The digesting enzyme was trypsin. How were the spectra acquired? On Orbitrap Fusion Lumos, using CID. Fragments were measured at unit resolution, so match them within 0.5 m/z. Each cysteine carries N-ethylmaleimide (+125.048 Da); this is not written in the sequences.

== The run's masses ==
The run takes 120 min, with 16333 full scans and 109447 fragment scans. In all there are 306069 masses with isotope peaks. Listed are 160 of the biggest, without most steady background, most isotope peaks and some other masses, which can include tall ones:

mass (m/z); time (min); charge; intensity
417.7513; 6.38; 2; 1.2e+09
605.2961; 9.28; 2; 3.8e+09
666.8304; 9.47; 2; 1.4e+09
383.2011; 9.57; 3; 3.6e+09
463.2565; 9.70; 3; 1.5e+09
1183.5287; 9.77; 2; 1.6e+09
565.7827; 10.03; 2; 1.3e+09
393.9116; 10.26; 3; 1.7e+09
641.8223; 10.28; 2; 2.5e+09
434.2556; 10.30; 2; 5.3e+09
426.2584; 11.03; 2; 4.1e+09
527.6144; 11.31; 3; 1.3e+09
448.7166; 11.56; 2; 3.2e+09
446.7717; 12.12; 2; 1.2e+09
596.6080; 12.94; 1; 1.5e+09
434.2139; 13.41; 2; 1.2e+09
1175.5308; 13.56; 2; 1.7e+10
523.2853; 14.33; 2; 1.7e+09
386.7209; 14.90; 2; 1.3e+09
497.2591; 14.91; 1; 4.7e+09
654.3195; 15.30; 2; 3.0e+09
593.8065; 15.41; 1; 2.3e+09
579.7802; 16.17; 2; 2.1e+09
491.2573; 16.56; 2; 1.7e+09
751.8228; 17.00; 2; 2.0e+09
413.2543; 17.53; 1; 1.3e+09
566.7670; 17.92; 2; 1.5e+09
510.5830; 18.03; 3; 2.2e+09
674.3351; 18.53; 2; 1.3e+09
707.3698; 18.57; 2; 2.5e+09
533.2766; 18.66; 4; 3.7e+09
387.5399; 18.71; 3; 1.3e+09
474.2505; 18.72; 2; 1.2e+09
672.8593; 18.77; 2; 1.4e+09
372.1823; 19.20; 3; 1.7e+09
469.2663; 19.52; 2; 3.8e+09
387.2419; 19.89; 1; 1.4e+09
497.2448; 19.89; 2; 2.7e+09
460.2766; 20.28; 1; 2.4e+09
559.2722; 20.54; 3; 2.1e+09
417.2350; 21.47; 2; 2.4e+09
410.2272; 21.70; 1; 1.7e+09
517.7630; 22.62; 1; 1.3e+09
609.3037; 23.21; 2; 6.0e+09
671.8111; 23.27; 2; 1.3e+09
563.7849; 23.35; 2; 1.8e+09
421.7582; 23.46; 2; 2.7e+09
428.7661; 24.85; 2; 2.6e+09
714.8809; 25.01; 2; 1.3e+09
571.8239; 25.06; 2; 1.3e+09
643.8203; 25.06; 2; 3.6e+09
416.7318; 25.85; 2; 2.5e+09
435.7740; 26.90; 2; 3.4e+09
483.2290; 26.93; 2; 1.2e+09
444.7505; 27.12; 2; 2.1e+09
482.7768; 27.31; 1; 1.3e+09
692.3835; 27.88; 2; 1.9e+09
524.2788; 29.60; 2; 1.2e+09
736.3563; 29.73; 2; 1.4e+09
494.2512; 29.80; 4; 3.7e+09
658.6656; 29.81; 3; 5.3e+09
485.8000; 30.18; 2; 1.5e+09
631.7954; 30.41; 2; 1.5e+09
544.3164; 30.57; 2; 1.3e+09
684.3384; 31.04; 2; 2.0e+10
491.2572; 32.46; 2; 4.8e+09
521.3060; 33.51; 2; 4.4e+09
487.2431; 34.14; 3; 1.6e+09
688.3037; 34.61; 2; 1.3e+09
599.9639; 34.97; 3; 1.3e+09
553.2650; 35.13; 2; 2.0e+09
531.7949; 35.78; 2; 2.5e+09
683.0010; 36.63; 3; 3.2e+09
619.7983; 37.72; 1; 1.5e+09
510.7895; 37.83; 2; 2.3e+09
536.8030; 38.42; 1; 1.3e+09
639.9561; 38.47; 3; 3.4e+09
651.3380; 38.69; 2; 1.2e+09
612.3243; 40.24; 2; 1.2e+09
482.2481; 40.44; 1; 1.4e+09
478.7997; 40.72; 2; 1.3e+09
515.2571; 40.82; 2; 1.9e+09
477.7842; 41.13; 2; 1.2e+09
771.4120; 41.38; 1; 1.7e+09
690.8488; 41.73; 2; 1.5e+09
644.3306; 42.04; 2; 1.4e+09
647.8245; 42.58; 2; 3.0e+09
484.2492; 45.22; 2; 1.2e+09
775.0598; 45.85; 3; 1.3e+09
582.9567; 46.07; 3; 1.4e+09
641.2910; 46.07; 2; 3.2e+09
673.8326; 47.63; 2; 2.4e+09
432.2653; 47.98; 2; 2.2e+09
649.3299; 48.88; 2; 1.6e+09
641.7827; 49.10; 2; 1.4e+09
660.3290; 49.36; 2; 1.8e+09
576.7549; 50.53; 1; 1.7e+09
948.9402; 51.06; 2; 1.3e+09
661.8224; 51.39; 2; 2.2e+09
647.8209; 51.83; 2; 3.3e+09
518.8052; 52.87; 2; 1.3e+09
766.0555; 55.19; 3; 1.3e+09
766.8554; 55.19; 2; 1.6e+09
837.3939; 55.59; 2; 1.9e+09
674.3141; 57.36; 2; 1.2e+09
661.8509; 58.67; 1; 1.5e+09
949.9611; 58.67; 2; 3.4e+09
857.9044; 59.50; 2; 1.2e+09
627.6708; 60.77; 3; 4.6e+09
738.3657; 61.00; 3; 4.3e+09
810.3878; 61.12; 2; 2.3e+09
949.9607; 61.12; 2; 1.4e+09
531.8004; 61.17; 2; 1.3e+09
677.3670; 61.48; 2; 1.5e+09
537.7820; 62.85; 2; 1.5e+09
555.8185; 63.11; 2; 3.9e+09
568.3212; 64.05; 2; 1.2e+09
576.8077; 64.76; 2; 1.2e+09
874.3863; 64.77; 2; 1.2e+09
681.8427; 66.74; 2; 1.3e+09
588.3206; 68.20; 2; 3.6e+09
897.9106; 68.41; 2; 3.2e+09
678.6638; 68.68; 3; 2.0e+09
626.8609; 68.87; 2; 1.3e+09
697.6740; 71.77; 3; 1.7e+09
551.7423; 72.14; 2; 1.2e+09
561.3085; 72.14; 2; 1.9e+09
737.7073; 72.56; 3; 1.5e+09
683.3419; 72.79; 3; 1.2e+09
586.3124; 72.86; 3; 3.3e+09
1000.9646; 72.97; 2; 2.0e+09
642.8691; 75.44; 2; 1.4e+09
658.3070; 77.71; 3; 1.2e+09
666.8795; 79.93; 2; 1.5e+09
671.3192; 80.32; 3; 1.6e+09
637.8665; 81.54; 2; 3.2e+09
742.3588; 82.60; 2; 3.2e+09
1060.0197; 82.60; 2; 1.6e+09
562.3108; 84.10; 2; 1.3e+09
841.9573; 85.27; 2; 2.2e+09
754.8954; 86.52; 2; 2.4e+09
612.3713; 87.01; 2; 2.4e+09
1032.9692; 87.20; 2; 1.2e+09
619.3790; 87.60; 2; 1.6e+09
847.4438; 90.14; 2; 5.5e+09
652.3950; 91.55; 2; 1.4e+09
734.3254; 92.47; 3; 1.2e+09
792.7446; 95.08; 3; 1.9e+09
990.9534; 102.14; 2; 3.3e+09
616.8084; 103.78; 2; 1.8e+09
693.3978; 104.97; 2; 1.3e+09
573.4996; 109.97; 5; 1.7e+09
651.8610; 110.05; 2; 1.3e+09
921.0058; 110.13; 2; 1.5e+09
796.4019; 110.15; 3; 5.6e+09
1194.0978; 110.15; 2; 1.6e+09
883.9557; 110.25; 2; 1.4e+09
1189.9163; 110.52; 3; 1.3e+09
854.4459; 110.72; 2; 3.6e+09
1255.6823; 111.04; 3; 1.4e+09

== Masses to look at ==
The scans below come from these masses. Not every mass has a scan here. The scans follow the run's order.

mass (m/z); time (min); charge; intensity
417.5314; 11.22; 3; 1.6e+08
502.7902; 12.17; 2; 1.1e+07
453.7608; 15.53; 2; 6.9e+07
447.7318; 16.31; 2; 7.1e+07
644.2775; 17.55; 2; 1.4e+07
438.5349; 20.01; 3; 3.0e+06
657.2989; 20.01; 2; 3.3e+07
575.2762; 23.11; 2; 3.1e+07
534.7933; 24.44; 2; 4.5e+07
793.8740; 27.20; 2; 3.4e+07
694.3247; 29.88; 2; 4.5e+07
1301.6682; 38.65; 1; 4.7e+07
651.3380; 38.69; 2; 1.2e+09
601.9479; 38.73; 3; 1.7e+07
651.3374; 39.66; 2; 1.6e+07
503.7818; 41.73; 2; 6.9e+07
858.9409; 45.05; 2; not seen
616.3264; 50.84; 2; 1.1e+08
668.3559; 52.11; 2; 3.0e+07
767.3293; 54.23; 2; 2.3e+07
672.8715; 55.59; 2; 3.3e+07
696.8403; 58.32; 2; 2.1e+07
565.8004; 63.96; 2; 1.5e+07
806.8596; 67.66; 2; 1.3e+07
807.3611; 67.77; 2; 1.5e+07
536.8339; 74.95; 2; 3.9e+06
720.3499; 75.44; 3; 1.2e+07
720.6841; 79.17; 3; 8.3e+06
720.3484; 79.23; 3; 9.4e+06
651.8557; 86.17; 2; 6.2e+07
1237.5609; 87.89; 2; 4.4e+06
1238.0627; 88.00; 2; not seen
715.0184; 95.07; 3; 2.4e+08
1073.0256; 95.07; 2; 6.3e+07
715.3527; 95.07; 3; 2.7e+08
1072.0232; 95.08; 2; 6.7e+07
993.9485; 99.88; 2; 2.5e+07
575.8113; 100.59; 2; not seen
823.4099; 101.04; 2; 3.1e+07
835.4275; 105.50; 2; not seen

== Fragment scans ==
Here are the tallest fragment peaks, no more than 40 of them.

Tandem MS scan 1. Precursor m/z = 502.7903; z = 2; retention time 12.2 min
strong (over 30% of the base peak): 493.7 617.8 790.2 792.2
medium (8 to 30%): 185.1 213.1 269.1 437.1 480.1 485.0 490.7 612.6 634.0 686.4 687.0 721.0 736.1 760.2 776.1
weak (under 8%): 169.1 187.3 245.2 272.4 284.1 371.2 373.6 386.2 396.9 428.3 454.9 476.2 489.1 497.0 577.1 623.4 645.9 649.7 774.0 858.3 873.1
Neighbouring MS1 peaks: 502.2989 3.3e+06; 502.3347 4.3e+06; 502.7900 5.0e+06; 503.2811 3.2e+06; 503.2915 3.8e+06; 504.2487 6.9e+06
Candidates: {"IVASGTTSIR": "99%"}
Annotated peaks:
a2	185.1
b2	213.1
b3	284.1
b4	371.2
y8++	396.9
y9-H2O++	437.1
y4	476.2
precursor-H2O++	493.7
y8	792.2

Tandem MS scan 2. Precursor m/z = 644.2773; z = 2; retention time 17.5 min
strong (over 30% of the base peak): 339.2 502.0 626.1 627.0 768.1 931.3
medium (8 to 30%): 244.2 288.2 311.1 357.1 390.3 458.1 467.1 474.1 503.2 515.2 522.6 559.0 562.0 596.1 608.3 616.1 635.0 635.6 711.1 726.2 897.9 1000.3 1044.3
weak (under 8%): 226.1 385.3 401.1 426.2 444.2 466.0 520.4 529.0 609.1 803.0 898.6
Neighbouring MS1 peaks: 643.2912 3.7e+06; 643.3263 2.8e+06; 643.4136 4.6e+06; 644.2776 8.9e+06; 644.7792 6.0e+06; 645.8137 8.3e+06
Candidates: {"ENIYGDEYER": "98%"}
Annotated peaks:
b2-H2O	226.1
b2	244.2
b3-H2O	339.2
b3	357.1
y7++	466.0
y3	467.1
b4-H2O	502.0
b4	520.4
y8++	522.6
y4	596.1
precursor-H2O++	635.0
y5	711.1
y6	768.1
y7	931.3
y8	1044.3

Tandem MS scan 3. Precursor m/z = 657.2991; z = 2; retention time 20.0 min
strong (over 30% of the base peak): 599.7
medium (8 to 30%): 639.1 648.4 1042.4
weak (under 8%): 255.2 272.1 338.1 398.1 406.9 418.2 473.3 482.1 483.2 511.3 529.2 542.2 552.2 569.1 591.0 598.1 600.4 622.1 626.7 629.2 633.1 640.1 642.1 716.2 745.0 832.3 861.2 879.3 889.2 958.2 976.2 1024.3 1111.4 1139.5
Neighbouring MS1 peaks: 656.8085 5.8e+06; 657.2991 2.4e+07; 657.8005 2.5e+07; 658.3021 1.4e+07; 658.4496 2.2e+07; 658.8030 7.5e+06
Candidates: {"DRYYFSGSYR": "99%"}
Annotated peaks:
b2-NH3	255.2
y2	338.1
b3-NH3	418.2
y4	482.1
y5	569.1
y9++	599.7
precursor-H2O++	648.4
y6	716.2
b6	832.3
y7	879.3
b8	976.2
y8	1042.4
b9	1139.5

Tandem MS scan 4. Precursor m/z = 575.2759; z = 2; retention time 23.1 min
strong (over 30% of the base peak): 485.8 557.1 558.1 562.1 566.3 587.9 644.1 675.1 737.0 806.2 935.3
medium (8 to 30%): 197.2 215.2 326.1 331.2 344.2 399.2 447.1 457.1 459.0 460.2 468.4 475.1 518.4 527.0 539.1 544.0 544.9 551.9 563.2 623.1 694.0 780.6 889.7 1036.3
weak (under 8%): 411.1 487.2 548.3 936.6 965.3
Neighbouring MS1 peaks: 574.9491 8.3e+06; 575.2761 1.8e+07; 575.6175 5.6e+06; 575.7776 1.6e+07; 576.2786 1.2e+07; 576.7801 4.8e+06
Candidates: {"LTEMLDDANK": "99%"}
Annotated peaks:
b3-H2O	326.1
b3	344.2
y4	447.1
b4-H2O	457.1
y8++	468.4
b4	475.1
y5-H2O	544.0
y5	562.1
y5 13C	563.2
precursor-H2O++	566.3
y6	675.1
y7	806.2
y8	935.3
y9	1036.3

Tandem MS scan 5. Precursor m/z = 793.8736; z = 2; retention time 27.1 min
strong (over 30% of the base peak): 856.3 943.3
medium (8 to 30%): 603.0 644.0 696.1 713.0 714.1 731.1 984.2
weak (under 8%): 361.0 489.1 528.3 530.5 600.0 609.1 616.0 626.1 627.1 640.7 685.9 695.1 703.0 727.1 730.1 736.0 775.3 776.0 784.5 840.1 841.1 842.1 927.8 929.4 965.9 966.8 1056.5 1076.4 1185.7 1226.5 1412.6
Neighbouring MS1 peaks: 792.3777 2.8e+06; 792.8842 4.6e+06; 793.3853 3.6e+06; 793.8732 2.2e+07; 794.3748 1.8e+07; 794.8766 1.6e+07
Candidates: {"DNGDELSPGVNQSVR": "99%"}
Annotated peaks:
y3	361.0
y4	489.1
y5	603.0
b6-H2O	626.1
b6-NH3	627.1
b6	644.0
b7-H2O	713.0
b7-NH3	714.1
b7	731.1
y8	856.3
y9	943.3
b10	984.2
y10	1056.5
y11	1185.7
b12	1226.5
b14	1412.6

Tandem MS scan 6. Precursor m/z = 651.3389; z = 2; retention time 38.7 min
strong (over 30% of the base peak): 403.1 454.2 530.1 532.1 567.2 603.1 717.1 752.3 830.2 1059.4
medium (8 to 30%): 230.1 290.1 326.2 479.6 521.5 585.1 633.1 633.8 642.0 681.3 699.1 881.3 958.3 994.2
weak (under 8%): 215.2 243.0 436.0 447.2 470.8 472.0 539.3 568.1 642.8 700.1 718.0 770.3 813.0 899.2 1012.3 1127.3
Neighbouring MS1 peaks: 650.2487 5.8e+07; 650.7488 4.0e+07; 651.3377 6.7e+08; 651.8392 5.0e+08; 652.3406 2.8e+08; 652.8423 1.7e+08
Candidates: {"EITQLNAEIDR": "99%"}
Annotated peaks:
b2	243.0
y2	290.1
y3	403.1
b4-H2O	454.2
b4	472.0
y8++	479.6
y9++	530.1
y4	532.1
b5-H2O	567.2
b5	585.1
y5	603.1
precursor-H2O++	642.0
b6-H2O	681.3
b6 or y6-H2O	699.1
y6	717.1
y6 13C	718.0
b7-H2O	752.3
b7	770.3
y7	830.2
b8-H2O	881.3
b8	899.2
y8	958.3
b9-H2O	994.2
b9	1012.3
y9	1059.4
b10	1127.3

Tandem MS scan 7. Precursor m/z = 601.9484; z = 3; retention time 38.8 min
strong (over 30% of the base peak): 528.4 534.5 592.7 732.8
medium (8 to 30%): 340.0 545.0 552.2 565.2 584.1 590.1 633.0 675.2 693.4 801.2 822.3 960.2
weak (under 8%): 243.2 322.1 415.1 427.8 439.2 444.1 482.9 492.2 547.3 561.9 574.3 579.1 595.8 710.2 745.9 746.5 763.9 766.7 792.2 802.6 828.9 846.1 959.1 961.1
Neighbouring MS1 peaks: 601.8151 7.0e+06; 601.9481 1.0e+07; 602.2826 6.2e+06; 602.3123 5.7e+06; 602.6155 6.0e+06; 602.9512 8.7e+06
Candidates: {"AMHPDSAGSQFFIMHK": "99%"}
Annotated peaks:
b3-H2O	322.1
b3	340.0
y3	415.1
b9++	427.8
y4	528.4
y14+++	534.5
b5	552.2
b11++	565.2
y10-H2O++	574.3
y5 or y12-H2O++	675.2
b7	710.2
y13++	732.8
y14++	801.2
y6	822.3

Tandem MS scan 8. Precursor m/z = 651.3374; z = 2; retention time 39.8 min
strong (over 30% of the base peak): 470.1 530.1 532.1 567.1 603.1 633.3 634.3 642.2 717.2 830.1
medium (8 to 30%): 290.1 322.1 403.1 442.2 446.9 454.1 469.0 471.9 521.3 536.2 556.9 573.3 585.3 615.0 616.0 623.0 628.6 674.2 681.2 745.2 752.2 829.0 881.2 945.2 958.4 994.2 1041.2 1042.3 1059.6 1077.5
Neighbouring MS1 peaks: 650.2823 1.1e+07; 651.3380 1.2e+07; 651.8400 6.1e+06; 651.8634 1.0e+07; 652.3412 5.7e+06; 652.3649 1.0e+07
The same precursor as scan 6. Recurring here: scan 6's y3, y4, y5, y6, y7, y8, y9 and y9++.
Candidates: {"EITQLNAEIDR": "99%"}
Annotated peaks:
y2	290.1
y3	403.1
b4-H2O	454.1
b4	471.9
y9++	530.1
y4	532.1
b5	585.3
y5	603.1
precursor-H2O++	642.2
b6-H2O	681.2
y6	717.2
b7-H2O	752.2
y7	830.1
b8-H2O	881.2
y8	958.4
y9	1059.6

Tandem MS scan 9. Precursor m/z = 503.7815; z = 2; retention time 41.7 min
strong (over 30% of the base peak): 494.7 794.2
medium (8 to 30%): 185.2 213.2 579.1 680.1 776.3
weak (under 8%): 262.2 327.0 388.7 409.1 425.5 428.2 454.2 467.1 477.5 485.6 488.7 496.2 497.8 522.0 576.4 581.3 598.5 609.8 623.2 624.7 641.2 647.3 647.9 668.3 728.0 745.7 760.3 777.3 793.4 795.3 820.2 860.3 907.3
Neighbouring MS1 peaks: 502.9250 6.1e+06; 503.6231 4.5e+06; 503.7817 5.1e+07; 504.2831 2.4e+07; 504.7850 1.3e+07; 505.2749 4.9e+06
Candidates: {"VLNTGLFDK": "99%"}
Annotated peaks:
a2	185.2
b2	213.2
y2	262.2
b3	327.0
y7-H2O++	388.7
y3	409.1
b4	428.2
y8++	454.2
precursor-H2O++	494.7
y4	522.0
y5	579.1
y6	680.1
y7-H2O	776.3
y7	794.2
y7 13C	795.3
b8	860.3
y8	907.3

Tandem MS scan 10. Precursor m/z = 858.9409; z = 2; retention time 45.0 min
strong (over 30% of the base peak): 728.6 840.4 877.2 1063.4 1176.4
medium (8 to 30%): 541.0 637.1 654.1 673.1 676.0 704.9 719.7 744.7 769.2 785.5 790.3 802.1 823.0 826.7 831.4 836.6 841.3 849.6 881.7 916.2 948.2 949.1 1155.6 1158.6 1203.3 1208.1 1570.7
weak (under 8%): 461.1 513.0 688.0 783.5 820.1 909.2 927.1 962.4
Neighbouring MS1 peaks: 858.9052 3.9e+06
Candidates: {"LANEILDASNNTGASVK": "99%"}
Annotated peaks:
y5	461.1
a5	513.0
b5	541.0
b6-NH3	637.1
b6	654.1
y7	676.0
b7	769.2
y8	790.3
y16++	802.1
b8	840.4
b8 13C	841.3
precursor-H2O++	849.6
y9	877.2
b9-H2O	909.2
b9	927.1
y10	948.2
y10 13C	949.1
y11	1063.4
b11	1155.6
y12	1176.4
b16	1570.7

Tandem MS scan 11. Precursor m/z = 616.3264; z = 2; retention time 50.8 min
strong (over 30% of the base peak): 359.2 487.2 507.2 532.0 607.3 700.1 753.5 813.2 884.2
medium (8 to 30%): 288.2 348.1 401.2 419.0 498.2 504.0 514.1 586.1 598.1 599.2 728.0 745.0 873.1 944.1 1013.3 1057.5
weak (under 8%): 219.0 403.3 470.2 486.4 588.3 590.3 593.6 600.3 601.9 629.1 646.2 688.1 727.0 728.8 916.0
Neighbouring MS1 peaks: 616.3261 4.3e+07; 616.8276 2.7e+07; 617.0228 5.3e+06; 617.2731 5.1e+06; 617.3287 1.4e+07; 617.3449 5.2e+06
Candidates: {"SMEAINVQALR": "99%"}
Annotated peaks:
b2	219.0
y2	288.2
b3	348.1
y3	359.2
b4-H2O	401.2
b4	419.0
y4-NH3	470.2
y4	487.2
y9-H2O++	498.2
a5	504.0
y9++	507.2
b5-H2O	514.1
b5	532.0
y5	586.1
precursor-H2O++	607.3
b6-NH3	629.1
b6	646.2
y6	700.1
b7-H2O	727.0
b7-NH3	728.0
b7-NH3 13C	728.8
b7	745.0
y7	813.2
b8	873.1
y8	884.2
b9	944.1
y9	1013.3
b10	1057.5

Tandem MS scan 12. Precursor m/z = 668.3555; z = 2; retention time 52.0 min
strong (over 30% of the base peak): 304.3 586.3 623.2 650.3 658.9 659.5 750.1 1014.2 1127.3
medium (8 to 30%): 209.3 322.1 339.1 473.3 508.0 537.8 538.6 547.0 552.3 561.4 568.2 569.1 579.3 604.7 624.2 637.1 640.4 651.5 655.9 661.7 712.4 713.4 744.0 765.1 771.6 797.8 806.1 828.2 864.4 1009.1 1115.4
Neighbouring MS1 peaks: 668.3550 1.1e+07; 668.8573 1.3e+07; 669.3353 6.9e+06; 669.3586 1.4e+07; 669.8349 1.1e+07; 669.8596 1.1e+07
Candidates: {"HAIWEIPENVK": "99%"}
Annotated peaks:
b3	322.1
b4	508.0
y5-H2O	568.2
y5-NH3	569.1
y5	586.3
b5	637.1
precursor-H2O++	659.5
b6	750.1
y7	828.2
y8	1014.2
y9	1127.3

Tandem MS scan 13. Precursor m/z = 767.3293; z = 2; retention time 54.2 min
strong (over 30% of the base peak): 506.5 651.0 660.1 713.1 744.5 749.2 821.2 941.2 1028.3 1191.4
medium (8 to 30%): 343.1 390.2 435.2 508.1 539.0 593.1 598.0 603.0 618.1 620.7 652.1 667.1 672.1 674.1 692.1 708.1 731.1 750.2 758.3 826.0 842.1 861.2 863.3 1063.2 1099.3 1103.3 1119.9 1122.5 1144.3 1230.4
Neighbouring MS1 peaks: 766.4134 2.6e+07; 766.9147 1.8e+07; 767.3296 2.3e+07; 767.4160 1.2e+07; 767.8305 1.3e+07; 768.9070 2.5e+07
Candidates: {"DVQYSDIDYMER": "99%"}
Annotated peaks:
b3	343.1
y3	435.2
b5	593.1
y4	598.0
y10++	660.1
b6	708.1
y5	713.1
precursor-H2O++	758.3
b7	821.2
y6	826.0
y7	941.2
y8	1028.3
b9	1099.3
y9	1191.4
b10	1230.4

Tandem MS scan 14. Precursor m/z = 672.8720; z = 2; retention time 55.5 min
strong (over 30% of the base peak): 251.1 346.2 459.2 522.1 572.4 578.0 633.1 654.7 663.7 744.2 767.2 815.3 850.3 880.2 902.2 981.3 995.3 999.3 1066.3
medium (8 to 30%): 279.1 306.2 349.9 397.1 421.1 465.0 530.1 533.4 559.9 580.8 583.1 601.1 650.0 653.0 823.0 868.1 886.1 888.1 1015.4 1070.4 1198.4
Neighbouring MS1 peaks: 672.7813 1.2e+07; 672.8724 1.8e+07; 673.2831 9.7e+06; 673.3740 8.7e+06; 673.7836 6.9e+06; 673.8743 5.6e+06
Candidates: {"EAEISAATLIAQK": "99%"}
Annotated peaks:
y3	346.2
y4	459.2
b5	530.1
y5 or y11++	572.4
b6-H2O	583.1
b6	601.1
precursor-H2O++	663.7
y7	744.2
y8	815.3
b9-H2O	868.1
b9	886.1
y9	902.2
b10-H2O	981.3
b10	999.3
y10	1015.4
b11	1070.4
b12	1198.4

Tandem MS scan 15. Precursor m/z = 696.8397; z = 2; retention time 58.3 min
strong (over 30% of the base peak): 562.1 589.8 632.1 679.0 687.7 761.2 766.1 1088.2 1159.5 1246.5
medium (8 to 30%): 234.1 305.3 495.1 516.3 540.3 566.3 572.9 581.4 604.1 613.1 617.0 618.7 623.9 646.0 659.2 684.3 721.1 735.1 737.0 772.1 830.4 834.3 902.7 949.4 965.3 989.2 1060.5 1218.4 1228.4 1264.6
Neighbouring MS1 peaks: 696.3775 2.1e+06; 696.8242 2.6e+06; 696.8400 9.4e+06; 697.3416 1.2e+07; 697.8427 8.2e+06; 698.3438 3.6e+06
Candidates: {"RVGWFDCVASK": "99%"}
Annotated peaks:
y2	234.1
b7++	495.1
y10++	618.7
b10++	623.9
y5	632.1
b5	646.0
precursor-H2O++	687.7
b6	761.2
b7	989.2
b8	1088.2
b9	1159.5
y10-H2O or a10	1218.4
b10-H2O	1228.4
b10	1246.5

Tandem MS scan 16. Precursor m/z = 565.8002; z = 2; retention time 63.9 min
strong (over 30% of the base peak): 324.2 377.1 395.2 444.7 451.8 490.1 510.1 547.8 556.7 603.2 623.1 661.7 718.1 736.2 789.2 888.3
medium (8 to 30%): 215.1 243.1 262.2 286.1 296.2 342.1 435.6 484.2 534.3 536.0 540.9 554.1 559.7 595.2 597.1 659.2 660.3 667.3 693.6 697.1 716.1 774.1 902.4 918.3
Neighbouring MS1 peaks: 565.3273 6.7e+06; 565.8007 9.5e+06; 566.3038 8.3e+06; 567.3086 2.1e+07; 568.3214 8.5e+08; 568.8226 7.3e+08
Candidates: {"ELVADLIDDK": "99%"}
Annotated peaks:
a2	215.1
b2	243.1
b3	342.1
y3	377.1
y7++	395.2
y8++	444.7
y4	490.1
b5-H2O	510.1
precursor-H2O++	556.7
y5	603.2
y6	718.1
y7	789.2
y8	888.3

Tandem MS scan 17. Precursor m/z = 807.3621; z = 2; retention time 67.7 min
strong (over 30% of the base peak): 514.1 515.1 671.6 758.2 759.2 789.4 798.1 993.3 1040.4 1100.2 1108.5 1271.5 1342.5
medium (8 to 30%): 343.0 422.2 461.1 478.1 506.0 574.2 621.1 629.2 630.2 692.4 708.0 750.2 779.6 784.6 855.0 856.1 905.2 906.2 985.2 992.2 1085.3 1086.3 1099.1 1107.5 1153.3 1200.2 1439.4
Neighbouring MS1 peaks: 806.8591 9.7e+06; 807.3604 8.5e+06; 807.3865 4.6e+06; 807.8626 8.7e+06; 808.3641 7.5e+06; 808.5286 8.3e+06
Candidates: {"DGVAYDSFEDPELR with an M+1 precursor": "99%"}
Annotated peaks:
b4	343.0
a5	478.1
b5	506.0
y4	514.1
b6	621.1
y5	629.2
y5 13C	630.2
y11++	671.6
b7	708.0
y6	758.2
precursor-H2O++	798.1
b8	855.0
y7	905.2
y8	992.2
b10	1099.1
y9	1107.5

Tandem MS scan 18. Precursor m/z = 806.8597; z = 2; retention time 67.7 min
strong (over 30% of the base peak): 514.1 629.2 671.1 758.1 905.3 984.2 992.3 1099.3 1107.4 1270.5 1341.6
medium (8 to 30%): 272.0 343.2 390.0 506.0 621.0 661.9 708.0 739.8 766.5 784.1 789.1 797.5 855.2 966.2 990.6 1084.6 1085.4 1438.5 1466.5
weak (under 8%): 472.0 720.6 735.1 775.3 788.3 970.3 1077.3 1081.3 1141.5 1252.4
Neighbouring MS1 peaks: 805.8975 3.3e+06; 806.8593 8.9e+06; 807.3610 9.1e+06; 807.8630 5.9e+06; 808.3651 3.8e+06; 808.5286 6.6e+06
Candidates: {"DGVAYDSFEDPELR": "99%"}
Annotated peaks:
b3	272.0
b4	343.2
b5	506.0
y4	514.1
b6	621.0
y5	629.2
y11++	671.1
b7	708.0
y12++	720.6
y6	758.1
precursor-H2O++	797.5
b8	855.2
y7	905.3
b9-H2O	966.2
b9	984.2
y8	992.3
b10-H2O	1081.3
b10	1099.3
y9	1107.4
y10-H2O	1252.4
y10	1270.5
y11	1341.6
b13	1438.5

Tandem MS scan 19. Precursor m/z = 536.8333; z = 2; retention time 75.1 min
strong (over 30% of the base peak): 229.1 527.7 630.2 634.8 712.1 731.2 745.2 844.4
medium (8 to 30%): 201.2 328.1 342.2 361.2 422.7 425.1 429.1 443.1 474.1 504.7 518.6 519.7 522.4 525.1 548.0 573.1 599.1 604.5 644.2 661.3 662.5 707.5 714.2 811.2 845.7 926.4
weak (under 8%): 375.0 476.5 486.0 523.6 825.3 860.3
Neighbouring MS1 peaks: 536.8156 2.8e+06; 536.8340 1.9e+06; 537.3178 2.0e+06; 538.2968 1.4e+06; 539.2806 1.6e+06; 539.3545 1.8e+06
Candidates: {"LDITGVIITK": "99%"}
Annotated peaks:
b2	229.1
b3	342.2
y3	361.2
y8++	422.7
b4-H2O	425.1
b4	443.1
y4	474.1
precursor-H2O++	527.7
y5	573.1
b6	599.1
y6	630.2
b7	712.1
y7-NH3	714.2
y7	731.2
b8	825.3
y8	844.4
b9	926.4

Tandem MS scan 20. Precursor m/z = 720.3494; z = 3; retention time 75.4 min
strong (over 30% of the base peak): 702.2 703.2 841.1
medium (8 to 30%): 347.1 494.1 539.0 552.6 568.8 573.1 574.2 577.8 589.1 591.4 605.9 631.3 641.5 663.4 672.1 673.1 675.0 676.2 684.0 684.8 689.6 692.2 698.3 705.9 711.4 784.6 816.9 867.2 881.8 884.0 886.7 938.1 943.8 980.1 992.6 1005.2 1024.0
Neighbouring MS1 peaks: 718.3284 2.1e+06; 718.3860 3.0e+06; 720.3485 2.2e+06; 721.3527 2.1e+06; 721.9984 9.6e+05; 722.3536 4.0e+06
Candidates: {"HLDNNNPTVMGVM[Oxidation]EFGIVR": "90%"}
Annotated peaks:
b10++ or y10-H2O++	568.8
y10++	577.8
y5	591.4
b13-H2O++	711.4
b17++	943.8

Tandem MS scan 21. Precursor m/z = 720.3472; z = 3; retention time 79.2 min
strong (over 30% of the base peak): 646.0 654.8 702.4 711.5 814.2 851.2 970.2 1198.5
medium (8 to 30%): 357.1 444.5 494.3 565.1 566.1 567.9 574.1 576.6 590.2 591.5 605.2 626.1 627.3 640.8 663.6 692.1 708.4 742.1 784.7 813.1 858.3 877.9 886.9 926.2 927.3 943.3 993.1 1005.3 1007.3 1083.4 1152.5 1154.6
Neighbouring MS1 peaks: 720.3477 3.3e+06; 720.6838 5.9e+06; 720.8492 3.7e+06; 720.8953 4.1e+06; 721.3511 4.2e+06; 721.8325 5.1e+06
Candidates: {"HLDNNNPTVM[Oxidation]GVMEFGIVR": "99%"}
Annotated peaks:
y4	444.5
b9-H2O++	494.3
b10-H2O++	567.9
y5	591.5
b11++	605.2
y11++	627.3
b12-H2O++	646.0
b12++	654.8
y6-H2O	702.4
b6	708.4
b13-H2O++	711.5
y7	851.2
b15++	858.3
b16-H2O++	877.9
b16++	886.9
b17++	943.3
b18++	993.1
b10	1152.5
y10	1154.6

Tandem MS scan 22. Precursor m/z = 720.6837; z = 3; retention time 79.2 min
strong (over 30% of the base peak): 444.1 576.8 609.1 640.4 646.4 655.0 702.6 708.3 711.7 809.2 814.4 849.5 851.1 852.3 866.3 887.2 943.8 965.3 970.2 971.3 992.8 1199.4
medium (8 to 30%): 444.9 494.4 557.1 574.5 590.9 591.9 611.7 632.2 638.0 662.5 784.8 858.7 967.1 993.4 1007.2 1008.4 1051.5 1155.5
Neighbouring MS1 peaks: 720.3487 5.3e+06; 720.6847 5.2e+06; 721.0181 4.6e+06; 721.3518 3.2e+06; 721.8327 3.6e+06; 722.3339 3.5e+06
Candidates: {"HLDNNNPTVM[Oxidation]GVMEFGIVR with an M+1 precursor": "80%"}
Annotated peaks:
y4	444.1
b9-H2O++ or b9-NH3++	494.4
b10++	576.8
y5	590.9
b12++	655.0
b14++	784.8
y7	851.1
b15++	858.7
b16++	887.2
b17++	943.8
b18++	992.8
y9	1007.2
y9 13C	1008.4

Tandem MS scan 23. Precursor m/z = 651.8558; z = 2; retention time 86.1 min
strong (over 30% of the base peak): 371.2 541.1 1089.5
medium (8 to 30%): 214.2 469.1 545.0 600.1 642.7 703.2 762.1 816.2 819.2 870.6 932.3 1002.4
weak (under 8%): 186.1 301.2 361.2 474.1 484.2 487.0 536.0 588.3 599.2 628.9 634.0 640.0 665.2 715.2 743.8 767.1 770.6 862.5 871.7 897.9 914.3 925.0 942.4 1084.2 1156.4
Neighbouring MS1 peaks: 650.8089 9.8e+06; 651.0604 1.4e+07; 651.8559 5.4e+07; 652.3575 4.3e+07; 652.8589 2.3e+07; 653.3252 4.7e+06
Candidates: {"FADSDLIGLPVR": "90%"}
Annotated peaks:
y3	371.2
y4	484.2
b5	536.0
y5	541.1
precursor-H2O++	642.7
b7	762.1
b8	819.2
b9-H2O	914.3
b9	932.3

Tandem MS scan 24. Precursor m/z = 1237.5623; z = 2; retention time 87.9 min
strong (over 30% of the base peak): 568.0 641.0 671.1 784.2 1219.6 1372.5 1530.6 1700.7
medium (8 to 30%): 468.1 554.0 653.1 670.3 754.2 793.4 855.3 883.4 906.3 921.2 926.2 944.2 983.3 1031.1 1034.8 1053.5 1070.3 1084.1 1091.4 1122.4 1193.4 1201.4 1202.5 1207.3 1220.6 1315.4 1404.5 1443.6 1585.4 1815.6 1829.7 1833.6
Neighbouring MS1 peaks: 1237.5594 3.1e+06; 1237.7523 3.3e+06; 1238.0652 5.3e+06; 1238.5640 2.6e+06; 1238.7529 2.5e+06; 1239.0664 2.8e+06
Candidates: {"EIEAAMEGLSAGNMSQTLSYESR": "99%"}
Annotated peaks:
y5	641.0
y6	754.2
y7	855.3
y17-H2O++	906.3
b9-H2O	926.2
b9	944.2
y8	983.3
y9	1070.3
y10	1201.4
y10 13C	1202.5
y11	1315.4
y12	1372.5
b14	1404.5
y13	1443.6
y14	1530.6
y16	1700.7
b18-H2O	1815.6
y17	1829.7
b18	1833.6

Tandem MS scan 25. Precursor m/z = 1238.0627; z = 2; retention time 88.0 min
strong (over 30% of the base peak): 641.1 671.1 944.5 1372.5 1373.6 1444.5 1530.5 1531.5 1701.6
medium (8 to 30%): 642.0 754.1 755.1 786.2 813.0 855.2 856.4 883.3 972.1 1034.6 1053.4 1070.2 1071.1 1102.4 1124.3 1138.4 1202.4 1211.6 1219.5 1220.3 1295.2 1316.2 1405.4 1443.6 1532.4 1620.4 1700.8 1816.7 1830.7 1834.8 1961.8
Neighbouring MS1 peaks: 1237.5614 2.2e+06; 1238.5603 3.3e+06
Candidates: {"EIEAAMEGLSAGN[Deamidated]MSQTLSYESR": "50%", "EIEAAMEGLSAGNMSQ[Deamidated]TLSYESR": "25%", "EIEAAMEGLSAGNMSQTLSYESR with an M+1 precursor": "15%"}
The 1 Da shift has two readings: isotope or deamidation.
Annotated peaks, taking the likeliest candidate:
y5	641.1
y5 13C	642.0
y6	754.1
b8-H2O	813.0
y7	855.2
y7 13C	856.4
b9	944.5
y9-NH3	1053.4
y9	1070.2
b11	1102.4
y11	1316.2
y12	1373.6
b14	1405.4
y13	1444.5
y14	1531.5
y14 13C	1532.4
b16	1620.4
y16	1701.6
b18-H2O	1816.7
y17	1830.7
b18	1834.8
y18	1961.8

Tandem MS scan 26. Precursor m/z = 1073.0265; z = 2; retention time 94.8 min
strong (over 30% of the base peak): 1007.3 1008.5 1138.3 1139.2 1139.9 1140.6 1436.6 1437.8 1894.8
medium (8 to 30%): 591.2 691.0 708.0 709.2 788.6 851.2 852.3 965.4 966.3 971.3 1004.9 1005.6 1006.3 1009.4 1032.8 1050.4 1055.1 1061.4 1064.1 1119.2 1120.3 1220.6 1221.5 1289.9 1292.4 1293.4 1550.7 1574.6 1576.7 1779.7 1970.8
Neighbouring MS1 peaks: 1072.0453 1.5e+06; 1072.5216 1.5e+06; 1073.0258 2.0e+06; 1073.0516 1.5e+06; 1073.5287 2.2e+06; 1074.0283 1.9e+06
Candidates: {"HLDNNNPTVMGVMEFGIVR with an M+2 precursor": "85%"}
Annotated peaks:
y5	591.2
b6-NH3	691.0
b6	708.0
y13-H2O++	709.2
y7	851.2
y9	1007.3
b10-NH3	1119.2
y10	1138.3
y10 13C	1139.2
b12	1292.4

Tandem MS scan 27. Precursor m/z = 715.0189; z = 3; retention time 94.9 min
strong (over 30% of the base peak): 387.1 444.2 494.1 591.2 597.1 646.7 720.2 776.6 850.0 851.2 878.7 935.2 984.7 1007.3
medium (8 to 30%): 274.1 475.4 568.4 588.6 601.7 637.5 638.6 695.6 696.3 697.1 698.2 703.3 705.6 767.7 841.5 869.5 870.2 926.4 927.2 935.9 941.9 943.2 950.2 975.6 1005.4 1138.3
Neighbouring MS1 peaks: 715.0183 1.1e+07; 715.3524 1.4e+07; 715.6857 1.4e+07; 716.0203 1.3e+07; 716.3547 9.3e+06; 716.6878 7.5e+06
Relative to scan 21, this peptide measures about 15.98 Da lighter. The peaks in common include scan 21's y4, y5 and y7. Shifted by that mass, divided by the ion's charge: scan 21's b11++ to 597.1, b12++ to 646.7, b15++ to 850.0, b16++ to 878.7, b17++ to 935.2.
Candidates: {"HLDNNNPTVMGVMEFGIVR": "99%"}
Annotated peaks:
y2	274.1
y3	387.1
y4	444.2
b9-H2O++	494.1
b10++	568.4
b11-NH3++ or b11-H2O++	588.6
y5	591.2
b11++	597.1
b12-H2O++	637.5
b12++	646.7
b13-H2O++ or y6-NH3	703.3
y6	720.2
b14-H2O++	767.7
b14++	776.6
b15-H2O++ or b15-NH3++	841.5
b15++	850.0
y7	851.2
b16-NH3++ or b16-H2O++	870.2
b16++	878.7
b17-H2O++	926.4
b17++	935.2
y8	950.2
b18++	984.7
b9	1005.4
y9	1007.3
y10	1138.3

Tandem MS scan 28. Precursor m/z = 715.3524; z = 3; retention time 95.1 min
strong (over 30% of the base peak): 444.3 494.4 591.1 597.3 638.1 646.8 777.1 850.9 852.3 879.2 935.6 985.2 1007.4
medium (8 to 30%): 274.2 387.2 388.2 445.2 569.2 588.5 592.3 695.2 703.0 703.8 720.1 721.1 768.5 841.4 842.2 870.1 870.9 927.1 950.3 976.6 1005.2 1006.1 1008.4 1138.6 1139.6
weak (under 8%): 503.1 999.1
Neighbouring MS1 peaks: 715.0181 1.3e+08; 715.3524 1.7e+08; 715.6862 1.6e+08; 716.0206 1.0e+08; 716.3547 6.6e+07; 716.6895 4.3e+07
Candidates: {"HLDNNNPTVMGVMEFGIVR with an M+1 precursor": "99%"}
Annotated peaks:
y2	274.2
y3	387.2
y4	444.3
y4 13C	445.2
b9-H2O++	494.4
b9++	503.1
y5	591.1
y5 13C	592.3
b11++	597.3
b12++	646.8
y6	720.1
b14++	777.1
b15-H2O++	841.4
b16++	879.2
b17++	935.6
y8	950.3
b18++	985.2
b9	1005.2
b9 13C	1006.1
y9	1007.4
y9 13C	1008.4
y10	1138.6

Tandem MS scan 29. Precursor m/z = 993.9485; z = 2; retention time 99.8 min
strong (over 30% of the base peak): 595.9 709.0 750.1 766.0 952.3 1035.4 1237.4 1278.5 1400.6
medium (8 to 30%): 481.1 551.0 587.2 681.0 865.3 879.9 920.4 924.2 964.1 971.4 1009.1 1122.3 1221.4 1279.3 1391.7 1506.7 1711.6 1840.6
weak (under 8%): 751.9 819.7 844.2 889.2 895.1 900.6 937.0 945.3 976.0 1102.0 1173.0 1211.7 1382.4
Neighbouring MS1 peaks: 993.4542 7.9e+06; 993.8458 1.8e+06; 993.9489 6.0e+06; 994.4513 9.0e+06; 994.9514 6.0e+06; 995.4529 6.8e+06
Candidates: {"CHDDIGWGLDYPTLEK": "99%"}
Annotated peaks:
b3	481.1
y5	587.2
b4	595.9
a5	681.0
b5	709.0
y6	750.1
b6	766.0
y7	865.3
y15++	879.9
a7	924.2
b7	952.3
b8	1009.1
y9	1035.4
b9	1122.3
y10	1221.4
b10	1237.4
y11	1278.5
b11-H2O	1382.4
y12	1391.7
b11	1400.6
y13	1506.7
b14	1711.6
b15	1840.6

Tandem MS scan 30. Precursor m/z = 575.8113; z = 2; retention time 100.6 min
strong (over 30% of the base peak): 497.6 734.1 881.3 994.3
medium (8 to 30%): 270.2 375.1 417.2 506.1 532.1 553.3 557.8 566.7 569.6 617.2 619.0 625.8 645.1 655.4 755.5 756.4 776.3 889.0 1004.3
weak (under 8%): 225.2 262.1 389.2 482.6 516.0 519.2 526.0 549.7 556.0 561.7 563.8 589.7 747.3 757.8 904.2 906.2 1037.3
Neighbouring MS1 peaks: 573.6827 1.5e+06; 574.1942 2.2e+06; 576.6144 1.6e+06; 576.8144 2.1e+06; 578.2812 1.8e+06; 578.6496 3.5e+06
Candidates: {"GVIFDLMLDK": "99%"}
Annotated peaks:
y2	262.1
b3	270.2
y3	375.1
a4	389.2
b4	417.2
y8++	497.6
y4	506.1
b5	532.1
precursor-H2O++	566.7
a6	617.2
y5	619.0
b6	645.1
y6	734.1
b7	776.3
y7	881.3
y8	994.3
b9	1004.3

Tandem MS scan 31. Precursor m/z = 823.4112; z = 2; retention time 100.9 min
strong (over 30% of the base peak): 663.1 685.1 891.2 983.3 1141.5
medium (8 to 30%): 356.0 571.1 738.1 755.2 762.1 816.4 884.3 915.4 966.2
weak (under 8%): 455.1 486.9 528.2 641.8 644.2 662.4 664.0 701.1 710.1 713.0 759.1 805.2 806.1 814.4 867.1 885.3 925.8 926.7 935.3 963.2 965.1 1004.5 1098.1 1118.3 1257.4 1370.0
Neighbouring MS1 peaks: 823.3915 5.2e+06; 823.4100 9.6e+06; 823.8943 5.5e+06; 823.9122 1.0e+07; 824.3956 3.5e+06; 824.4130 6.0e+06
Candidates: {"EFPMPEVGDGDILVK": "85%"}
Annotated peaks:
b3-H2O	356.0
y4-NH3	455.1
b4-H2O	486.9
y11++	571.1
y6	644.2
y13++	685.1
precursor-H2O++	814.4
y8	816.4
y9	915.4
y11	1141.5

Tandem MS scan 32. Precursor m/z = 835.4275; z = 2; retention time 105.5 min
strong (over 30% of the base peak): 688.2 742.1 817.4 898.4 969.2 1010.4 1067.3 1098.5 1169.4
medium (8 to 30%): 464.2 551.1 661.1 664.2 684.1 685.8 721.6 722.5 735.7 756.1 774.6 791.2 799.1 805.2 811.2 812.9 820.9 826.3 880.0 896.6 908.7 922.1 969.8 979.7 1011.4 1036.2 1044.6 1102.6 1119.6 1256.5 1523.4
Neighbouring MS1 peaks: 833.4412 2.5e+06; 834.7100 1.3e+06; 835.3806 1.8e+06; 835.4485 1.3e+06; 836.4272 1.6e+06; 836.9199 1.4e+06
Candidates: {"SVLNSAEASFLSSMVK": "99%"}
Annotated peaks:
y4	464.2
y5	551.1
y6	664.2
b7-NH3	684.1
y13++	685.8
y14++	742.1
y7	811.2
precursor-H2O++	826.3
y8	898.4
y9	969.2
y10	1098.5
b11	1119.6
y11	1169.4
y12	1256.5
b15	1523.4

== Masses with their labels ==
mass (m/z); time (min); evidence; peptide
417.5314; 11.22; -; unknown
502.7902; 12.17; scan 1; IVASGTTSIR
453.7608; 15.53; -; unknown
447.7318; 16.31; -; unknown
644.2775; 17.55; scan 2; ENIYGDEYER
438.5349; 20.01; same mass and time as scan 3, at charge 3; DRYYFSGSYR
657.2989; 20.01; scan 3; DRYYFSGSYR
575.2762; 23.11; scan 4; LTEMLDDANK
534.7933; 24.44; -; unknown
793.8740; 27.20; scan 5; DNGDELSPGVNQSVR
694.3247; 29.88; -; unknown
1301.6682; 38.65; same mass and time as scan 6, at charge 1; EITQLNAEIDR
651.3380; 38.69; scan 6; EITQLNAEIDR
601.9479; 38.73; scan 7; AMHPDSAGSQFFIMHK
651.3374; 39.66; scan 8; EITQLNAEIDR
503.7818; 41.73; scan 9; VLNTGLFDK
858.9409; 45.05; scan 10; LANEILDASNNTGASVK
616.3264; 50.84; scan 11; SMEAINVQALR
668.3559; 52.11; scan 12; HAIWEIPENVK
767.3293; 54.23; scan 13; DVQYSDIDYMER
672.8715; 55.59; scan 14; EAEISAATLIAQK
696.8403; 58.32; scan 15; RVGWFDCVASK
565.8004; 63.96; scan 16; ELVADLIDDK
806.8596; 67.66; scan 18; DGVAYDSFEDPELR
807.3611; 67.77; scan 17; DGVAYDSFEDPELR with an M+1 precursor
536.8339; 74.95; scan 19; LDITGVIITK
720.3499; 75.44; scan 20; HLDNNNPTVMGVM[Oxidation]EFGIVR
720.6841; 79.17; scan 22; HLDNNNPTVM[Oxidation]GVMEFGIVR with an M+1 precursor (uncertain)
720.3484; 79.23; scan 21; HLDNNNPTVM[Oxidation]GVMEFGIVR
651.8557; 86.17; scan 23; FADSDLIGLPVR
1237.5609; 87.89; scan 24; EIEAAMEGLSAGNMSQTLSYESR
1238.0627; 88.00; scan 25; EIEAAMEGLSAGN[Deamidated]MSQTLSYESR (uncertain)
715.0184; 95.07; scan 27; HLDNNNPTVMGVMEFGIVR
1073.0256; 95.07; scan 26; HLDNNNPTVMGVMEFGIVR with an M+2 precursor
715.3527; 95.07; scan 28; HLDNNNPTVMGVMEFGIVR with an M+1 precursor
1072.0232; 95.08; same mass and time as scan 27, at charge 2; HLDNNNPTVMGVMEFGIVR
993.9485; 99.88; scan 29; CHDDIGWGLDYPTLEK
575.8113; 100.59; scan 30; GVIFDLMLDK
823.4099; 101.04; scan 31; EFPMPEVGDGDILVK
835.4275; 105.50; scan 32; SVLNSAEASFLSSMVK